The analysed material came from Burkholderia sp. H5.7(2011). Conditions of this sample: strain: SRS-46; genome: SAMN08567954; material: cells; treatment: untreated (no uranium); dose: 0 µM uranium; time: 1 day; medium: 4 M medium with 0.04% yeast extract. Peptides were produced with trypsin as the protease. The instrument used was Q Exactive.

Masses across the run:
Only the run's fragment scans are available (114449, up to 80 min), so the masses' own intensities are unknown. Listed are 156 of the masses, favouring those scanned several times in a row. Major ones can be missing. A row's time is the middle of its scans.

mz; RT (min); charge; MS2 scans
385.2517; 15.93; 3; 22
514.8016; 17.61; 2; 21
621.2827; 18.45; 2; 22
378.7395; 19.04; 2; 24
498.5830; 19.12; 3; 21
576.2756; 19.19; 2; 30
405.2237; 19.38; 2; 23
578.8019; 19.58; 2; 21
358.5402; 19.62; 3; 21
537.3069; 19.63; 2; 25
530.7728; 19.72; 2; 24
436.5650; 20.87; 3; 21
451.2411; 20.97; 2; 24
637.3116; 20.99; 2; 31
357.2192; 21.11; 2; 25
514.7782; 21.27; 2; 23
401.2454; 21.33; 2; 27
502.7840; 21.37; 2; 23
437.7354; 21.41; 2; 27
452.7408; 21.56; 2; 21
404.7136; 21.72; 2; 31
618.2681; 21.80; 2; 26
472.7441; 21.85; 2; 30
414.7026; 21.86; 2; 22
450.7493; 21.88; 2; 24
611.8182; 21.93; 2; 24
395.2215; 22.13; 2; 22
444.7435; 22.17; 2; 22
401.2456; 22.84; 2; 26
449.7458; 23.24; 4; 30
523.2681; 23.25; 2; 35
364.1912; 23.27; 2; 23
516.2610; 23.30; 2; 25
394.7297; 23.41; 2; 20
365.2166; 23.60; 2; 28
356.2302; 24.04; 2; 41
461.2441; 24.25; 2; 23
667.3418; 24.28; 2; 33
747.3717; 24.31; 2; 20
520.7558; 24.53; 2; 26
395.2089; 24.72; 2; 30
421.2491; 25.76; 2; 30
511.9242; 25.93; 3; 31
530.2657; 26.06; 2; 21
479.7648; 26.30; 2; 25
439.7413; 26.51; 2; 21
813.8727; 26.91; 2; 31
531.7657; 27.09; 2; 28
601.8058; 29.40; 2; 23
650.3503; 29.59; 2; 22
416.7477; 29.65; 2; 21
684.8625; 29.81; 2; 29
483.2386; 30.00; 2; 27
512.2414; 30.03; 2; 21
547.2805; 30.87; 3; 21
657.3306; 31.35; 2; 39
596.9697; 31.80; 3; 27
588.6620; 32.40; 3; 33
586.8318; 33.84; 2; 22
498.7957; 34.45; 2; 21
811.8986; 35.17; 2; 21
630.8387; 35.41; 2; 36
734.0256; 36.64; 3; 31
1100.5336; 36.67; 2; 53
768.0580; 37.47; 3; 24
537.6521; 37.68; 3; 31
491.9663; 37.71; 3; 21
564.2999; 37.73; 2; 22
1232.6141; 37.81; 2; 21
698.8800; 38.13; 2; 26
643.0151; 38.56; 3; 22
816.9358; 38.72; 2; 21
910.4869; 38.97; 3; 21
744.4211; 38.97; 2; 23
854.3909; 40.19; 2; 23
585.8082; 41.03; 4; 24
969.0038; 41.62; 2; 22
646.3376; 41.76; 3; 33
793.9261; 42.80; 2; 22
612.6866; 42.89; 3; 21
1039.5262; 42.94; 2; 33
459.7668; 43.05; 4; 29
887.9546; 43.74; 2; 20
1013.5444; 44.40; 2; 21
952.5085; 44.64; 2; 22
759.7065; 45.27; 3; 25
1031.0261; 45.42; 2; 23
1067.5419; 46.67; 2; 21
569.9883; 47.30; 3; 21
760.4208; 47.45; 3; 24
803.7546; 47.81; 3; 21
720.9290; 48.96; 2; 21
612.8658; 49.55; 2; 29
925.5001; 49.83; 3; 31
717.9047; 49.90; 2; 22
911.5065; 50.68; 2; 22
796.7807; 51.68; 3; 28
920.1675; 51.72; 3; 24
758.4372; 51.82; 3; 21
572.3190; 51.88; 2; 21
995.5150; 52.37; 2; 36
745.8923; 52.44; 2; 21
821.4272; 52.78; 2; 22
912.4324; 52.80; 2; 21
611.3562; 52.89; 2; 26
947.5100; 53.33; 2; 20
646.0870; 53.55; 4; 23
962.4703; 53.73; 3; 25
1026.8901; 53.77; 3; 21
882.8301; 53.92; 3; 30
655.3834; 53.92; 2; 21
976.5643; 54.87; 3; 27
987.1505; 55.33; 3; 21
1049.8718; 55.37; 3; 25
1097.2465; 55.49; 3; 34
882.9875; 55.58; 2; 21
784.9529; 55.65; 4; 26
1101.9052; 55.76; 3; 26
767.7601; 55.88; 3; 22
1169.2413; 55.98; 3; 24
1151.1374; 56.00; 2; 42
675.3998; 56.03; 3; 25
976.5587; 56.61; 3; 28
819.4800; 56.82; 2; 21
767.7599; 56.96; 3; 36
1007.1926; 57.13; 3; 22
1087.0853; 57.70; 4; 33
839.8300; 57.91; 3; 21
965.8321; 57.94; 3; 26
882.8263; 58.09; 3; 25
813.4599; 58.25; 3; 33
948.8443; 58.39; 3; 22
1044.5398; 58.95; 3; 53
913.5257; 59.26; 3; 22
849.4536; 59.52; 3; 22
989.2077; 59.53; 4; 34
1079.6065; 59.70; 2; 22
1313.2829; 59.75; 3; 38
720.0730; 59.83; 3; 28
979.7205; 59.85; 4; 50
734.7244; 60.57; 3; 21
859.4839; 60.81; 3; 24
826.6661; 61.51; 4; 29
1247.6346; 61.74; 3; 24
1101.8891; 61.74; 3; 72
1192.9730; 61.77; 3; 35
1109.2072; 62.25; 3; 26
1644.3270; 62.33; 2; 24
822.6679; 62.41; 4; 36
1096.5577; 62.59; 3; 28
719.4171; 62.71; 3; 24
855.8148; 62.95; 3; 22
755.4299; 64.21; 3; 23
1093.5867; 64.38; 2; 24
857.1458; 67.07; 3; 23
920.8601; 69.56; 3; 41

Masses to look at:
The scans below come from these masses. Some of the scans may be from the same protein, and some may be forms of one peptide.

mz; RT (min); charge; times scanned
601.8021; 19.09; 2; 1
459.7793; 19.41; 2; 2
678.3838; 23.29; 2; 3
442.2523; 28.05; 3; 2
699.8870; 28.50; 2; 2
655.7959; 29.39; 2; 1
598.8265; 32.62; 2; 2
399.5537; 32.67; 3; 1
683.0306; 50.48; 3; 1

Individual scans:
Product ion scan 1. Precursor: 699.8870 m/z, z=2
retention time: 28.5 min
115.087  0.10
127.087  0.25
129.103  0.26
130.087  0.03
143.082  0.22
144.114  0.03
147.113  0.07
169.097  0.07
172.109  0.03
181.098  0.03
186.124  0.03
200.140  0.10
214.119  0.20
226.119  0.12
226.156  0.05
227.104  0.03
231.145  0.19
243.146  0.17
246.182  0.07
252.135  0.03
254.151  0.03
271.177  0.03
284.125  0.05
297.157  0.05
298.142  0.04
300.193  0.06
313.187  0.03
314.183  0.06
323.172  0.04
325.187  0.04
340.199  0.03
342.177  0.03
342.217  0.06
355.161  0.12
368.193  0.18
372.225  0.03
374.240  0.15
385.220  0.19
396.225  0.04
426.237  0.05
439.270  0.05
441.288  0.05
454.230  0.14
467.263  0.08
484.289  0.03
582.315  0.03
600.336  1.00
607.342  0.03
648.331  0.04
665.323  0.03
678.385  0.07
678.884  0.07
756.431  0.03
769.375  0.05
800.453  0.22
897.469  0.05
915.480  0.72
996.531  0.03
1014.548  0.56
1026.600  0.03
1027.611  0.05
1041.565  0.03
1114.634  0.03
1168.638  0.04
Annotation: 147.113 -> y1 +K, 246.182 -> y2 +V, 374.240 -> y4 +GA, 600.336 -> y6 +PE, 800.453 -> y8 +TV, 915.480 -> y9 +D, 1014.548 -> y10 +V, 143.082 -> b2 +AA, 214.119 -> b3 +A, 385.220 -> b4 +K(carb), 484.289 -> b5 +V, 129.103 -> y1-H2O, 130.087 -> y1-NH3, 300.193 -> y3-NH3, 897.469 -> y9-H2O, 996.531 -> y10-H2O, 368.193 -> b4-NH3, 467.263 -> b5-NH3, 115.087 -> a2, 186.124 -> a3, 227.104 -> internal PE, 243.146 -> internal AK(carb), 271.177 -> internal K(carb)V, 284.125 -> internal PEG, 314.183 -> internal AAK(carb), 342.217 -> internal AK(carb)V, 355.161 -> internal PEGA, 454.230 -> internal PEGAV
Best match: AAAK(carb)VDTVPEGAVK
Posterior probability: 90%
Could also be: n/a
Protein: a variant or close relative of Uncharacterized protein (WJ33_11575, A0A103QKF4, Burkholderia ubonensis)

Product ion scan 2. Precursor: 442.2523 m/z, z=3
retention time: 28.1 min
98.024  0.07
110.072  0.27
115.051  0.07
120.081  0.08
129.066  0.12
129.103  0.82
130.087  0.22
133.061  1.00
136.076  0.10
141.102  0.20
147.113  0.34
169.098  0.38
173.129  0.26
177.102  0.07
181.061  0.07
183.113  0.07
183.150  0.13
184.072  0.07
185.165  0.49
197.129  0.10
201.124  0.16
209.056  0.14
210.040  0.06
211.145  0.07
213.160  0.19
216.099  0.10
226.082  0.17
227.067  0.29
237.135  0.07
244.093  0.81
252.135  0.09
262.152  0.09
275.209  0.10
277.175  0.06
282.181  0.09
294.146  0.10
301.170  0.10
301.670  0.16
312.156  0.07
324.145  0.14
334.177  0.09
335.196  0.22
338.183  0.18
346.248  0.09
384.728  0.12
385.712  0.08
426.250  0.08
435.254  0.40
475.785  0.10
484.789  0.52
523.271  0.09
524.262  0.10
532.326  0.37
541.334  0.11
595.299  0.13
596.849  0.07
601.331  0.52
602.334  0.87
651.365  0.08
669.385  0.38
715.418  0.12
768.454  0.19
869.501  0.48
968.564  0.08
Annotation: 147.113 -> y1 +K, 275.209 -> y2 +K, 346.248 -> y3 +A, 532.326 -> y4 +W, 669.385 -> y5 +H, 335.196 -> y5²⁺, 768.454 -> y6 +V, 384.728 -> y6²⁺, 869.501 -> y7 +T, 435.254 -> y7²⁺, 968.564 -> y8 +V, 484.789 -> y8²⁺, 541.334 -> y9²⁺ +I, 244.093 -> b2 +DQ, 129.103 -> y1-H2O, 130.087 -> y1-NH3, 426.250 -> y7-H2O²⁺, 475.785 -> y8-H2O²⁺, 596.849 -> y10-NH3²⁺, 226.082 -> b2-H2O, 227.067 -> b2-NH3, 216.099 -> a2, 173.129 -> internal VT-CO, 183.113 -> internal VT-H2O, 185.165 -> internal IV-CO, 201.124 -> internal VT, 213.160 -> internal IV, 237.135 -> internal VH, 324.145 -> internal HW, 338.183 -> internal TVH, 524.262 -> internal TVHW, 110.072 -> H immonium
Best match: DQIVTVHWAKK
Posterior probability: 99%
Could also be: n/a
Protein: Uncharacterized protein (WJ33_11575, A0A103QKF4, Burkholderia ubonensis)

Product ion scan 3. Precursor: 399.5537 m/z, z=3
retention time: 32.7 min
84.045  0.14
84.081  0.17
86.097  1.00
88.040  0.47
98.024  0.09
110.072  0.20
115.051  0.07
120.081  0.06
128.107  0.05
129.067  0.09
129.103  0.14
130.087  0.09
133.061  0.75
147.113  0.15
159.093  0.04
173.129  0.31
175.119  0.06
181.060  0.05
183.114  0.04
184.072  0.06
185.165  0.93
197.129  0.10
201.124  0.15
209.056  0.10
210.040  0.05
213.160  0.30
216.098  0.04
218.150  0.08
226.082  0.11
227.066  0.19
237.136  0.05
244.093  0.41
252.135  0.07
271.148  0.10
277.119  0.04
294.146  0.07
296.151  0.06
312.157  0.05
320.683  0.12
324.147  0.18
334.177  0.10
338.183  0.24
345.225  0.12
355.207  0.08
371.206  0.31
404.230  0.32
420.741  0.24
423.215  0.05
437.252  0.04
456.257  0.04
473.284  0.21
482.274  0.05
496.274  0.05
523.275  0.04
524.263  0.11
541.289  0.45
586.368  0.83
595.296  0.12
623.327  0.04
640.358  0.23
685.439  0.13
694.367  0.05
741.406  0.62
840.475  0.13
Relative to scan 2, the neutral mass is about 128.10 Da lighter. Recurring here: scan 2's b2 and y1. Shifted by that mass, divided by the ion's charge: that scan's y3 to 218.150 (y2 here), y4 to 404.230 (y3 here), y5 to 541.289 (y4 here), y5²⁺ to 271.148 (y4²⁺ here), y6 to 640.358 (y5 here).
Annotation: 147.113 -> y1 +K, 218.150 -> y2 +A, 404.230 -> y3 +W, 541.289 -> y4 +H, 271.148 -> y4²⁺, 640.358 -> y5 +V, 320.683 -> y5²⁺, 741.406 -> y6 +T, 371.206 -> y6²⁺, 840.475 -> y7 +V, 420.741 -> y7²⁺, 244.093 -> b2 +DQ, 129.103 -> y1-H2O, 130.087 -> y1-NH3, 201.124 -> y2-NH3, 523.275 -> y4-H2O, 524.263 -> y4-NH3, 623.327 -> y5-NH3, 226.082 -> b2-H2O, 227.066 -> b2-NH3, 88.040 -> a1, 216.098 -> a2, 185.165 -> internal IV-CO, 213.160 -> internal IV, 237.136 -> internal VH, 296.151 -> internal HW-CO, 324.147 -> internal HW, 338.183 -> internal TVH, 423.215 -> internal VHW, 437.252 -> internal VTVH, 84.045 -> Q-NH3 immonium, 84.081 -> K-NH3 immonium, 86.097 -> L/I immonium, 110.072 -> H immonium, 159.093 -> W immonium
Best match: DQIVTVHWAK
Posterior probability: 99%
Could also be: n/a
Protein: Uncharacterized protein (WJ33_11575, A0A103QKF4, Burkholderia ubonensis)

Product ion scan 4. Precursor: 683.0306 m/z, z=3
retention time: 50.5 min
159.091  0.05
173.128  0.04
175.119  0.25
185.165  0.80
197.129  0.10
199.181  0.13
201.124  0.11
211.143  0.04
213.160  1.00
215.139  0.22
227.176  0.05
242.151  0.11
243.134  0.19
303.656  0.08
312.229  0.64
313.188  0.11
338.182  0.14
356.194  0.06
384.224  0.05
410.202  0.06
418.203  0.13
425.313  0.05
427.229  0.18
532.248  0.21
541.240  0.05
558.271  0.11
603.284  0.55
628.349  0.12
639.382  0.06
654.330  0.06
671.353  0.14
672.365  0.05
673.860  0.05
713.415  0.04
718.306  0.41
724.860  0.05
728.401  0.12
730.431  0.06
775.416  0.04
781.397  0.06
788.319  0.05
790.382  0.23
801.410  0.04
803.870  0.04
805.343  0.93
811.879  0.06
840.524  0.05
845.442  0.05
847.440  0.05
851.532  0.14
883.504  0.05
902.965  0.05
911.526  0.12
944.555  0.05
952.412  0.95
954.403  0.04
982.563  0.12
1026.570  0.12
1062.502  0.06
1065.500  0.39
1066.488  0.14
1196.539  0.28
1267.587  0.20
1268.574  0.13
Annotation: 175.119 -> y1 +R, 418.203 -> y4 +GGE, 532.248 -> y5 +N, 603.284 -> y6 +A, 718.306 -> y7 +D, 805.343 -> y8 +S, 952.412 -> y9 +F, 1065.500 -> y10 +L, 1196.539 -> y11 +M, 1267.587 -> y12 +A, 811.879 -> y15²⁺ +PSK(carb), 213.160 -> b2 +LV, 312.229 -> b3 +V, 425.313 -> b4 +I, 851.532 -> b8, 982.563 -> b9 +M, 788.319 -> y8-NH3, 185.165 -> a2, 211.143 -> internal IP, 338.182 -> internal PSK(carb)-H2O, 356.194 -> internal PSK(carb), 427.229 -> internal PSK(carb)A, 558.271 -> internal PSK(carb)AM, 671.353 -> internal PSK(carb)AML
Best match: LVVIPSK(carb)AMLFSDANGGER
Posterior probability: 90%
Could also be: n/a
Protein: a variant or close relative of Uncharacterized protein (WJ33_11575, A0A103QKF4, Burkholderia ubonensis)

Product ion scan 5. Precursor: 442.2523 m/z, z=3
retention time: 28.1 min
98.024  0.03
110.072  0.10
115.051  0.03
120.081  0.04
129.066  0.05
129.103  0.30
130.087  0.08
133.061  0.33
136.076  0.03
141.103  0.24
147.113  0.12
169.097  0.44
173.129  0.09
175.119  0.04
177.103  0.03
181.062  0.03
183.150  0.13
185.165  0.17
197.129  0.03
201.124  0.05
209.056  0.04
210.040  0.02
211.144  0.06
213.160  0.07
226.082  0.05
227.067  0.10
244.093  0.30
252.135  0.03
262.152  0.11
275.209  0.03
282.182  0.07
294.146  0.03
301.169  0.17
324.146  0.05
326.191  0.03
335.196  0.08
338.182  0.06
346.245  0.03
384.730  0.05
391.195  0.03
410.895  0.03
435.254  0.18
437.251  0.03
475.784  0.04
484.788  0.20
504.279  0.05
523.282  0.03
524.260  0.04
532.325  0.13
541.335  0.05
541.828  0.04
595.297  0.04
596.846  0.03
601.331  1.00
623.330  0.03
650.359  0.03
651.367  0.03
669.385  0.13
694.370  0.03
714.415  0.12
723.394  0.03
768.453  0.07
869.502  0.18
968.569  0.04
The same precursor as scan 2 and at about the same time. The peaks in common include scan 2's y5²⁺, y6, y6²⁺, y7, y7²⁺, y8, y8²⁺ and y9²⁺.
Annotation: 147.113 -> y1 +K, 275.209 -> y2 +K, 346.245 -> y3 +A, 532.325 -> y4 +W, 669.385 -> y5 +H, 335.196 -> y5²⁺, 768.453 -> y6 +V, 384.730 -> y6²⁺, 869.502 -> y7 +T, 435.254 -> y7²⁺, 968.569 -> y8 +V, 484.788 -> y8²⁺, 541.335 -> y9²⁺ +I, 244.093 -> b2 +DQ, 129.103 -> y1-H2O, 130.087 -> y1-NH3, 475.784 -> y8-H2O²⁺, 596.846 -> y10-NH3²⁺, 226.082 -> b2-H2O, 227.067 -> b2-NH3, 338.182 -> internal TVH, 437.251 -> internal VTVH, 523.282 -> internal HWAK, 524.260 -> internal TVHW, 110.072 -> H immonium
Best match: DQIVTVHWAKK
Posterior probability: 99%
Could also be: n/a
Protein: Uncharacterized protein (WJ33_11575, A0A103QKF4, Burkholderia ubonensis)

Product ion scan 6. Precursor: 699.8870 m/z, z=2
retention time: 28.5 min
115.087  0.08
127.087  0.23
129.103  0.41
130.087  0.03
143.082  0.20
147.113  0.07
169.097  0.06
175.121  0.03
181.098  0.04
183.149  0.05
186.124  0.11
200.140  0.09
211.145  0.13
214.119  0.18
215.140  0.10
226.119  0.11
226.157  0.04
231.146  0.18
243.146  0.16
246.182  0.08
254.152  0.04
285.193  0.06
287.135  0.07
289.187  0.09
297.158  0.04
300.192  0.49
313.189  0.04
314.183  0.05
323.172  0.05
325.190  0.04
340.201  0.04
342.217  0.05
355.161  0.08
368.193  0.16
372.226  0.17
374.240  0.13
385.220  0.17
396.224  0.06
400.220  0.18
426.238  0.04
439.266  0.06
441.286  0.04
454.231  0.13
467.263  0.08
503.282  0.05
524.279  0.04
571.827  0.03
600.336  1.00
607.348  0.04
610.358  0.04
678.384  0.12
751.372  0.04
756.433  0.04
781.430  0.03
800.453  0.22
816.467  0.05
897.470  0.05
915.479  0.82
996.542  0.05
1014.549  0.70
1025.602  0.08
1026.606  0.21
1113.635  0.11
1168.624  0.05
Same precursor as scan 1 and at about the same time. The peaks in common include that scan's b4, y1, y2, y4, y6, y8, y9 and y10.
Annotation: 147.113 -> y1 +K, 246.182 -> y2 +V, 374.240 -> y4 +GA, 503.282 -> y5 +E, 600.336 -> y6 +P, 800.453 -> y8 +TV, 915.479 -> y9 +D, 1014.549 -> y10 +V, 143.082 -> b2 +AA, 214.119 -> b3 +A, 385.220 -> b4 +K(carb), 400.220 -> b8²⁺, 129.103 -> y1-H2O, 130.087 -> y1-NH3, 300.192 -> y3-NH3, 897.470 -> y9-H2O, 996.542 -> y10-H2O, 1168.624 -> y11-NH3, 368.193 -> b4-NH3, 467.263 -> b5-NH3, 115.087 -> a2, 186.124 -> a3, 243.146 -> internal AK(carb), 314.183 -> internal AAK(carb), 355.161 -> internal PEGA, 454.231 -> internal PEGAV
Best match: AAAK(carb)VDTVPEGAVK
Posterior probability: 90%
Could also be: n/a
Protein: a variant or close relative of Uncharacterized protein (WJ33_11575, A0A103QKF4, Burkholderia ubonensis)

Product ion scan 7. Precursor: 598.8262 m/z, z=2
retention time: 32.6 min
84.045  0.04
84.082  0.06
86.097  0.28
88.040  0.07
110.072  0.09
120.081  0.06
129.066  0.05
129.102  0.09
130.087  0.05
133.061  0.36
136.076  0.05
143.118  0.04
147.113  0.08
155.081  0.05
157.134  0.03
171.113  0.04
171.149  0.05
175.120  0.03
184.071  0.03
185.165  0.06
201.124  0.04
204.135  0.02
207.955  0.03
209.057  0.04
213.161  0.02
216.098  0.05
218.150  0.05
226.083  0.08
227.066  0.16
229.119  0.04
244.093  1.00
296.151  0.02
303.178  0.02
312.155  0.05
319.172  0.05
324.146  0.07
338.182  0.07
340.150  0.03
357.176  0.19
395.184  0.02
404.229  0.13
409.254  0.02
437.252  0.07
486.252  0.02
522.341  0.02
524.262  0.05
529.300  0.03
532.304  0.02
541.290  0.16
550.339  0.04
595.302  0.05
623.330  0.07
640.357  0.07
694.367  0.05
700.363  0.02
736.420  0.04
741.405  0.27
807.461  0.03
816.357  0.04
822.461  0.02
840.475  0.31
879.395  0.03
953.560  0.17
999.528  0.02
The same neutral mass as scan 3, at another charge and at about the same time. Shared peaks include scan 3's b2, y1, y2, y3, y4, y5, y6 and y7.
Annotation: 147.113 -> y1 +K, 218.150 -> y2 +A, 404.229 -> y3 +W, 541.290 -> y4 +H, 640.357 -> y5 +V, 741.405 -> y6 +T, 840.475 -> y7 +V, 953.560 -> y8 +I, 244.093 -> b2 +DQ, 357.176 -> b3 +I, 129.102 -> y1-H2O, 130.087 -> y1-NH3, 201.124 -> y2-NH3, 524.262 -> y4-NH3, 623.330 -> y5-NH3, 822.461 -> y7-H2O, 532.304 -> y9-H2O²⁺, 226.083 -> b2-H2O, 227.066 -> b2-NH3, 340.150 -> b3-NH3, 88.040 -> a1, 216.098 -> a2, 185.165 -> internal IV-CO, 213.161 -> internal IV, 296.151 -> internal HW-CO, 324.146 -> internal HW, 338.182 -> internal TVH, 395.184 -> internal HWA, 437.252 -> internal VTVH, 84.045 -> Q-NH3 immonium, 84.082 -> K-NH3 immonium, 86.097 -> L/I immonium, 110.072 -> H immonium
Best match: DQIVTVHWAK
Posterior probability: 99%
Could also be: n/a
Protein: Uncharacterized protein (WJ33_11575, A0A103QKF4, Burkholderia ubonensis)

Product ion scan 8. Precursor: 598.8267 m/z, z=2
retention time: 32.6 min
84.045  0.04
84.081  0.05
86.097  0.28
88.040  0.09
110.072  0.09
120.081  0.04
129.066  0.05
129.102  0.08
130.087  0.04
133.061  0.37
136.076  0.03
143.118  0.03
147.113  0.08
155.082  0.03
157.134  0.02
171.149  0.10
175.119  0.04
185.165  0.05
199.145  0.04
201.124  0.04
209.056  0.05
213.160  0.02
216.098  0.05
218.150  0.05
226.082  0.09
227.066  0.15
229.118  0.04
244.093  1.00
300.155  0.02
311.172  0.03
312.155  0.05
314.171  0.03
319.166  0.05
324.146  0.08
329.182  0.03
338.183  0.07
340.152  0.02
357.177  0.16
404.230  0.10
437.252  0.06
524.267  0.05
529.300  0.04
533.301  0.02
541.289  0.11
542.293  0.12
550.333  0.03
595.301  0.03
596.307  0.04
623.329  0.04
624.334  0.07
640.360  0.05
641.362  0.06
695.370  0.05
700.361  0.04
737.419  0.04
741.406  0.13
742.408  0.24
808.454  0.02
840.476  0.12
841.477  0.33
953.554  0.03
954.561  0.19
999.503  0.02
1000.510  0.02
Same neutral mass as scan 3, in a different charge state and at about the same time. The peaks in common include that scan's b2, y1, y2, y3, y4, y5, y6 and y7.
Annotation: 147.113 -> y1 +K, 218.150 -> y2 +A, 404.230 -> y3 +W, 541.289 -> y4 +H, 640.360 -> y5 +V, 741.406 -> y6 +T, 840.476 -> y7 +V, 953.554 -> y8 +I, 244.093 -> b2 +DQ, 357.177 -> b3 +I, 129.102 -> y1-H2O, 130.087 -> y1-NH3, 201.124 -> y2-NH3, 524.267 -> y4-NH3, 623.329 -> y5-NH3, 226.082 -> b2-H2O, 227.066 -> b2-NH3, 340.152 -> b3-NH3, 88.040 -> a1, 216.098 -> a2, 329.182 -> a3, 185.165 -> internal IV-CO, 213.160 -> internal IV, 324.146 -> internal HW, 338.183 -> internal TVH, 437.252 -> internal VTVH, 84.045 -> Q-NH3 immonium, 84.081 -> K-NH3 immonium, 86.097 -> L/I immonium, 110.072 -> H immonium
Best match: DQIVTVHWAK
Posterior probability: 99%
Could also be: n/a
Protein: Uncharacterized protein (WJ33_11575, A0A103QKF4, Burkholderia ubonensis)

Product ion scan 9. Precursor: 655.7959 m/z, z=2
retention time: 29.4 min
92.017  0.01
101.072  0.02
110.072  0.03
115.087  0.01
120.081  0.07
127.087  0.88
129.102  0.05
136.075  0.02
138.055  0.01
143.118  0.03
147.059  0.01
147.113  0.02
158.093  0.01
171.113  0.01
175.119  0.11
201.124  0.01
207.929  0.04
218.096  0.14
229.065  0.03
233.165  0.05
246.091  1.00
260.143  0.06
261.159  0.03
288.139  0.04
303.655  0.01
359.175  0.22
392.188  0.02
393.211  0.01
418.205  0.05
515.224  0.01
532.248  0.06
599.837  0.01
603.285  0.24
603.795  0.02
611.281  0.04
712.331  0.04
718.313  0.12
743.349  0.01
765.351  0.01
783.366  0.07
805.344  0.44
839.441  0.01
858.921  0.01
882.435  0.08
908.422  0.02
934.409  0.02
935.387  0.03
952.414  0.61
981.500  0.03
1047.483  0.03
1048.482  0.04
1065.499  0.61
Against scan 4, the neutral mass is about 736.49 Da lighter. Recurring here: scan 4's y1, y4, y5, y6, y7, y8, y9 and y10.
Annotation: 175.119 -> y1 +R, 418.205 -> y4 +GGE, 532.248 -> y5 +N, 603.285 -> y6 +A, 718.313 -> y7 +D, 805.344 -> y8 +S, 952.414 -> y9 +F, 1065.499 -> y10 +L, 246.091 -> b2 +(carb)-AM, 359.175 -> b3 +L, 158.093 -> y1-NH3, 515.224 -> y5-NH3, 934.409 -> y9-H2O, 935.387 -> y9-NH3, 1047.483 -> y10-H2O, 218.096 -> a2, 233.165 -> internal LF-CO, 261.159 -> internal LF, 120.081 -> F immonium
Best match: (carb)-AMLFSDANGGER
Posterior probability: 60%
Could also be: n/a
Protein: Uncharacterized protein (WJ33_11575, A0A103QKF4, Burkholderia ubonensis), if the peptide is right

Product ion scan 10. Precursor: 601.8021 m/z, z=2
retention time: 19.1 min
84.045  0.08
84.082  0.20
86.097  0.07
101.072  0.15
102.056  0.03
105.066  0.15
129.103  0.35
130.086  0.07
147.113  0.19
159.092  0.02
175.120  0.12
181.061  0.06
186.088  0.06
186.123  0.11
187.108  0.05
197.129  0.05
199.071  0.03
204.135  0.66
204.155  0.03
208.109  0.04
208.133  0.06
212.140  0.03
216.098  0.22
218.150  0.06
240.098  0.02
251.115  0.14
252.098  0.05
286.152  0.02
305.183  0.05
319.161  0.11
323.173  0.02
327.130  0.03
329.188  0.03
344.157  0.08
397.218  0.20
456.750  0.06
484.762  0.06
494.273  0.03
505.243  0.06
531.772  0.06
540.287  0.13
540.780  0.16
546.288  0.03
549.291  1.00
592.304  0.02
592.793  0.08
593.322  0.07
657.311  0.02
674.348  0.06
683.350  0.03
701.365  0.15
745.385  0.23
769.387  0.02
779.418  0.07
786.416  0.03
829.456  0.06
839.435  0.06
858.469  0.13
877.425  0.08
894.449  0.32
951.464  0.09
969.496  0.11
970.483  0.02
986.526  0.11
Annotation: 147.113 -> y1 +K, 218.150 -> y2 +A, 546.288 -> y5 +QEA, 674.348 -> y6 +Q, 745.385 -> y7 +A, 858.469 -> y8 +L, 986.526 -> y9 +Q, 129.103 -> y1-H2O, 130.086 -> y1-NH3, 969.496 -> y9-NH3, 484.762 -> y9-H2O²⁺, 199.071 -> b2-H2O, 327.130 -> b3-H2O, 84.045 -> E-H2O immonium, 84.082 -> K-NH3 immonium, 86.097 -> L/I immonium, 101.072 -> Q immonium, 102.056 -> E immonium
Best match: SEQLAQQEAAK
Posterior probability: 99%
Could also be: n/a
Protein: a variant or close relative of ATP-binding protein Uup (uup, A0A8I1AS18, Burkholderia cepacia)

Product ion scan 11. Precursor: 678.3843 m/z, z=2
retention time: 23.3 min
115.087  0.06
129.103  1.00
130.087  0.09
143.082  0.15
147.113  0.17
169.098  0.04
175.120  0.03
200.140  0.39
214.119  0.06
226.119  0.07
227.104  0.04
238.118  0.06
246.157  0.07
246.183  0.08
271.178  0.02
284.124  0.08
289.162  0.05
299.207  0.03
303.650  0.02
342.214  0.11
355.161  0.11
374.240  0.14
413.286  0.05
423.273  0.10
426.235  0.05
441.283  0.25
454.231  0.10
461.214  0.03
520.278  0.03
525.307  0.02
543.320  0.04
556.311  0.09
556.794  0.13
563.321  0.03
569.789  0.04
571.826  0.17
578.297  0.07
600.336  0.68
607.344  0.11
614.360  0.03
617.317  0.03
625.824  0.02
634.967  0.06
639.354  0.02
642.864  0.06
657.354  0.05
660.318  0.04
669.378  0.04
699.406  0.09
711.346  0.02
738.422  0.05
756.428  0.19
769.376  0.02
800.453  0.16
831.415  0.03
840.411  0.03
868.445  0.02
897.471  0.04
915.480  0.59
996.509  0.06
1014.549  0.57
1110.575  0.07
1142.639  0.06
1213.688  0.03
Relative to scan 1, this peptide measures about 43.01 Da lighter. Shared peaks include that scan's b3, y1, y2, y4, y6, y8, y9 and y10. Moved by the same mass: that scan's b4 to 342.214, b5 to 441.283.
Annotation: 147.113 -> y1 +K, 246.183 -> y2 +V, 374.240 -> y4 +GA, 600.336 -> y6 +PE, 699.406 -> y7 +V, 800.453 -> y8 +T, 915.480 -> y9 +D, 1014.549 -> y10 +V, 1142.639 -> y11 +K, 571.826 -> y11²⁺, 1213.688 -> y12 +A, 607.344 -> y12²⁺, 642.864 -> y13²⁺ +A, 143.082 -> b2 +AA, 214.119 -> b3 +A, 342.214 -> b4 +K, 441.283 -> b5 +V, 556.311 -> b6 +D, 657.354 -> b7 +T, 756.428 -> b8 +V, 520.278 -> b11²⁺ +PEG, 1110.575 -> b12 +A, 129.103 -> y1-H2O, 130.087 -> y1-NH3, 299.207 -> y3-H2O, 897.471 -> y9-H2O, 423.273 -> b5-H2O, 738.422 -> b8-H2O, 115.087 -> a2, 413.286 -> a5, 669.378 -> prec-H2O²⁺, 200.140 -> internal AK, 227.104 -> internal PE, 271.178 -> internal AAK, 284.124 -> internal PEG, 355.161 -> internal PEGA, 454.231 -> internal PEGAV
Best match: AAAKVDTVPEGAVK
Posterior probability: 99%
Could also be: n/a
Protein: a variant or close relative of Uncharacterized protein (WJ33_11575, A0A103QKF4, Burkholderia ubonensis)

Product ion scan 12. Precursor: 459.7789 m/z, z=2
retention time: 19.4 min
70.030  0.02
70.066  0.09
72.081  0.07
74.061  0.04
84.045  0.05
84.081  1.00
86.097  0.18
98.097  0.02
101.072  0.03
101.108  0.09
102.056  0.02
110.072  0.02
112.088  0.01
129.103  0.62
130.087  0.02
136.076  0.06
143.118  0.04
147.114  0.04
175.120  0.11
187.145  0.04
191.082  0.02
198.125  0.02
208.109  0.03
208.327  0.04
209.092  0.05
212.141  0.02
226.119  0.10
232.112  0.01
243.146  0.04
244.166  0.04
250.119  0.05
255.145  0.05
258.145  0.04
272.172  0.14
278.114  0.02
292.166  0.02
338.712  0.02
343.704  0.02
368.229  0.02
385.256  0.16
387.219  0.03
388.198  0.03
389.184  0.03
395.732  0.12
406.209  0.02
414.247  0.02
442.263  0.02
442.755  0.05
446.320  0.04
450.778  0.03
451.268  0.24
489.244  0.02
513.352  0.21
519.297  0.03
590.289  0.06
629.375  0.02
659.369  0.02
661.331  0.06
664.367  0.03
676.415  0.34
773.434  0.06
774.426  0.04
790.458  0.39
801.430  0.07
Annotation: 175.120 -> y1 +R, 272.172 -> y2 +P, 385.256 -> y3 +L, 513.352 -> y4 +K, 676.415 -> y5 +Y, 338.712 -> y5²⁺, 790.458 -> y6 +N, 395.732 -> y6²⁺, 243.146 -> b2 +KN, 406.209 -> b3 +Y, 255.145 -> y2-NH3, 368.229 -> y3-NH3, 773.434 -> y6-NH3, 387.219 -> y6-NH3²⁺, 226.119 -> b2-NH3, 388.198 -> b3-H2O, 389.184 -> b3-NH3, 629.375 -> b5-H2O, 101.108 -> a1, 450.778 -> prec-H2O²⁺, 451.268 -> prec-NH3²⁺, 250.119 -> internal NY-CO, 278.114 -> internal NY, 292.166 -> internal YK, 519.297 -> internal NYKL, 70.066 -> P immonium, 84.081 -> K-NH3 immonium, 86.097 -> L/I immonium, 112.088 -> R-NH3 immonium, 136.076 -> Y immonium
Best match: KNYKLPR
Posterior probability: 99%
Could also be: n/a
Protein: Uncharacterized protein (WJ33_11575, A0A103QKF4, Burkholderia ubonensis)
Apparently also in the isolation window: SGLATANER [z=2] - 258.145 -> b3, 489.244 -> y4, 590.289 -> y5, 661.331 -> y6

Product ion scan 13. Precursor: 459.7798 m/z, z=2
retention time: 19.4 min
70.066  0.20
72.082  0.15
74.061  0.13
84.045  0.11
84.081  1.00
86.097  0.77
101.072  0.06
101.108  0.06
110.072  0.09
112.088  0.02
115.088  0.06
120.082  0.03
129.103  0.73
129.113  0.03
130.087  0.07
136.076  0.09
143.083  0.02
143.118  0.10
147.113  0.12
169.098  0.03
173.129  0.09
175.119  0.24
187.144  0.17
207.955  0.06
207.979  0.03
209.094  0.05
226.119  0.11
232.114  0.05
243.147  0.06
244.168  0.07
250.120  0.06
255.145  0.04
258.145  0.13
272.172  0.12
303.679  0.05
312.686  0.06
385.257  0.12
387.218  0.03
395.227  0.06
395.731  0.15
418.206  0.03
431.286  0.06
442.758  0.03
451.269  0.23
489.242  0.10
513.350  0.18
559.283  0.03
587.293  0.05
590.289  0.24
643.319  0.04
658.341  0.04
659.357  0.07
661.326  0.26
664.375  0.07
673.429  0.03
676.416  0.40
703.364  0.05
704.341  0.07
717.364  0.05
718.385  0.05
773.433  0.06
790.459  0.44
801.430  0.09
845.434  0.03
The same precursor as scan 12 and at about the same time. Recurring here: scan 12's b2, y1, y2, y3, y4, y5, y6 and y6²⁺.
Annotation: 175.119 -> y1 +R, 272.172 -> y2 +P, 385.257 -> y3 +L, 513.350 -> y4 +K, 676.416 -> y5 +Y, 790.459 -> y6 +N, 395.731 -> y6²⁺, 243.147 -> b2 +KN, 255.145 -> y2-NH3, 773.433 -> y6-NH3, 387.218 -> y6-NH3²⁺, 226.119 -> b2-NH3, 101.108 -> a1, 451.269 -> prec-NH3²⁺, 70.066 -> P immonium, 84.081 -> K-NH3 immonium, 86.097 -> L/I immonium, 112.088 -> R-NH3 immonium, 129.113 -> R immonium, 136.076 -> Y immonium
Best match: KNYKLPR
Posterior probability: 99%
Could also be: n/a
Protein: Uncharacterized protein (WJ33_11575, A0A103QKF4, Burkholderia ubonensis)
Apparently also in the isolation window: SGLATANER [z=2] - 258.145 -> b3, 418.206 -> y3, 489.242 -> y4, 590.289 -> y5, 661.326 -> y6

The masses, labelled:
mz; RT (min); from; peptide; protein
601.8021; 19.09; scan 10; SEQLAQQEAAK; a variant or close relative of uup
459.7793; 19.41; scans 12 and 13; KNYKLPR; Uncharacterized protein (A0A103QKF4)
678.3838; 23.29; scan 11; AAAKVDTVPEGAVK; a variant or close relative of Uncharacterized protein (A0A103QKF4)
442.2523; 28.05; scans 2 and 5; DQIVTVHWAKK; Uncharacterized protein (A0A103QKF4)
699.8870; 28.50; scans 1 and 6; AAAK(carb)VDTVPEGAVK; a variant or close relative of Uncharacterized protein (A0A103QKF4)
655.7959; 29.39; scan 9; (carb)-AMLFSDANGGER (uncertain); Uncharacterized protein (A0A103QKF4), if the peptide is right
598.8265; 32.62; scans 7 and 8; DQIVTVHWAK; Uncharacterized protein (A0A103QKF4)
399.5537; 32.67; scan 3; DQIVTVHWAK; Uncharacterized protein (A0A103QKF4)
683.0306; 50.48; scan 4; LVVIPSK(carb)AMLFSDANGGER; a variant or close relative of Uncharacterized protein (A0A103QKF4)

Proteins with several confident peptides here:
- Scans 1, 2, 3, 4, 5, 6, 7, 8, 11, 12 and 13: 5 peptides of Uncharacterized protein (WJ33_11575, A0A103QKF4, Burkholderia ubonensis) or of its close relatives. Scan 9 may belong here too.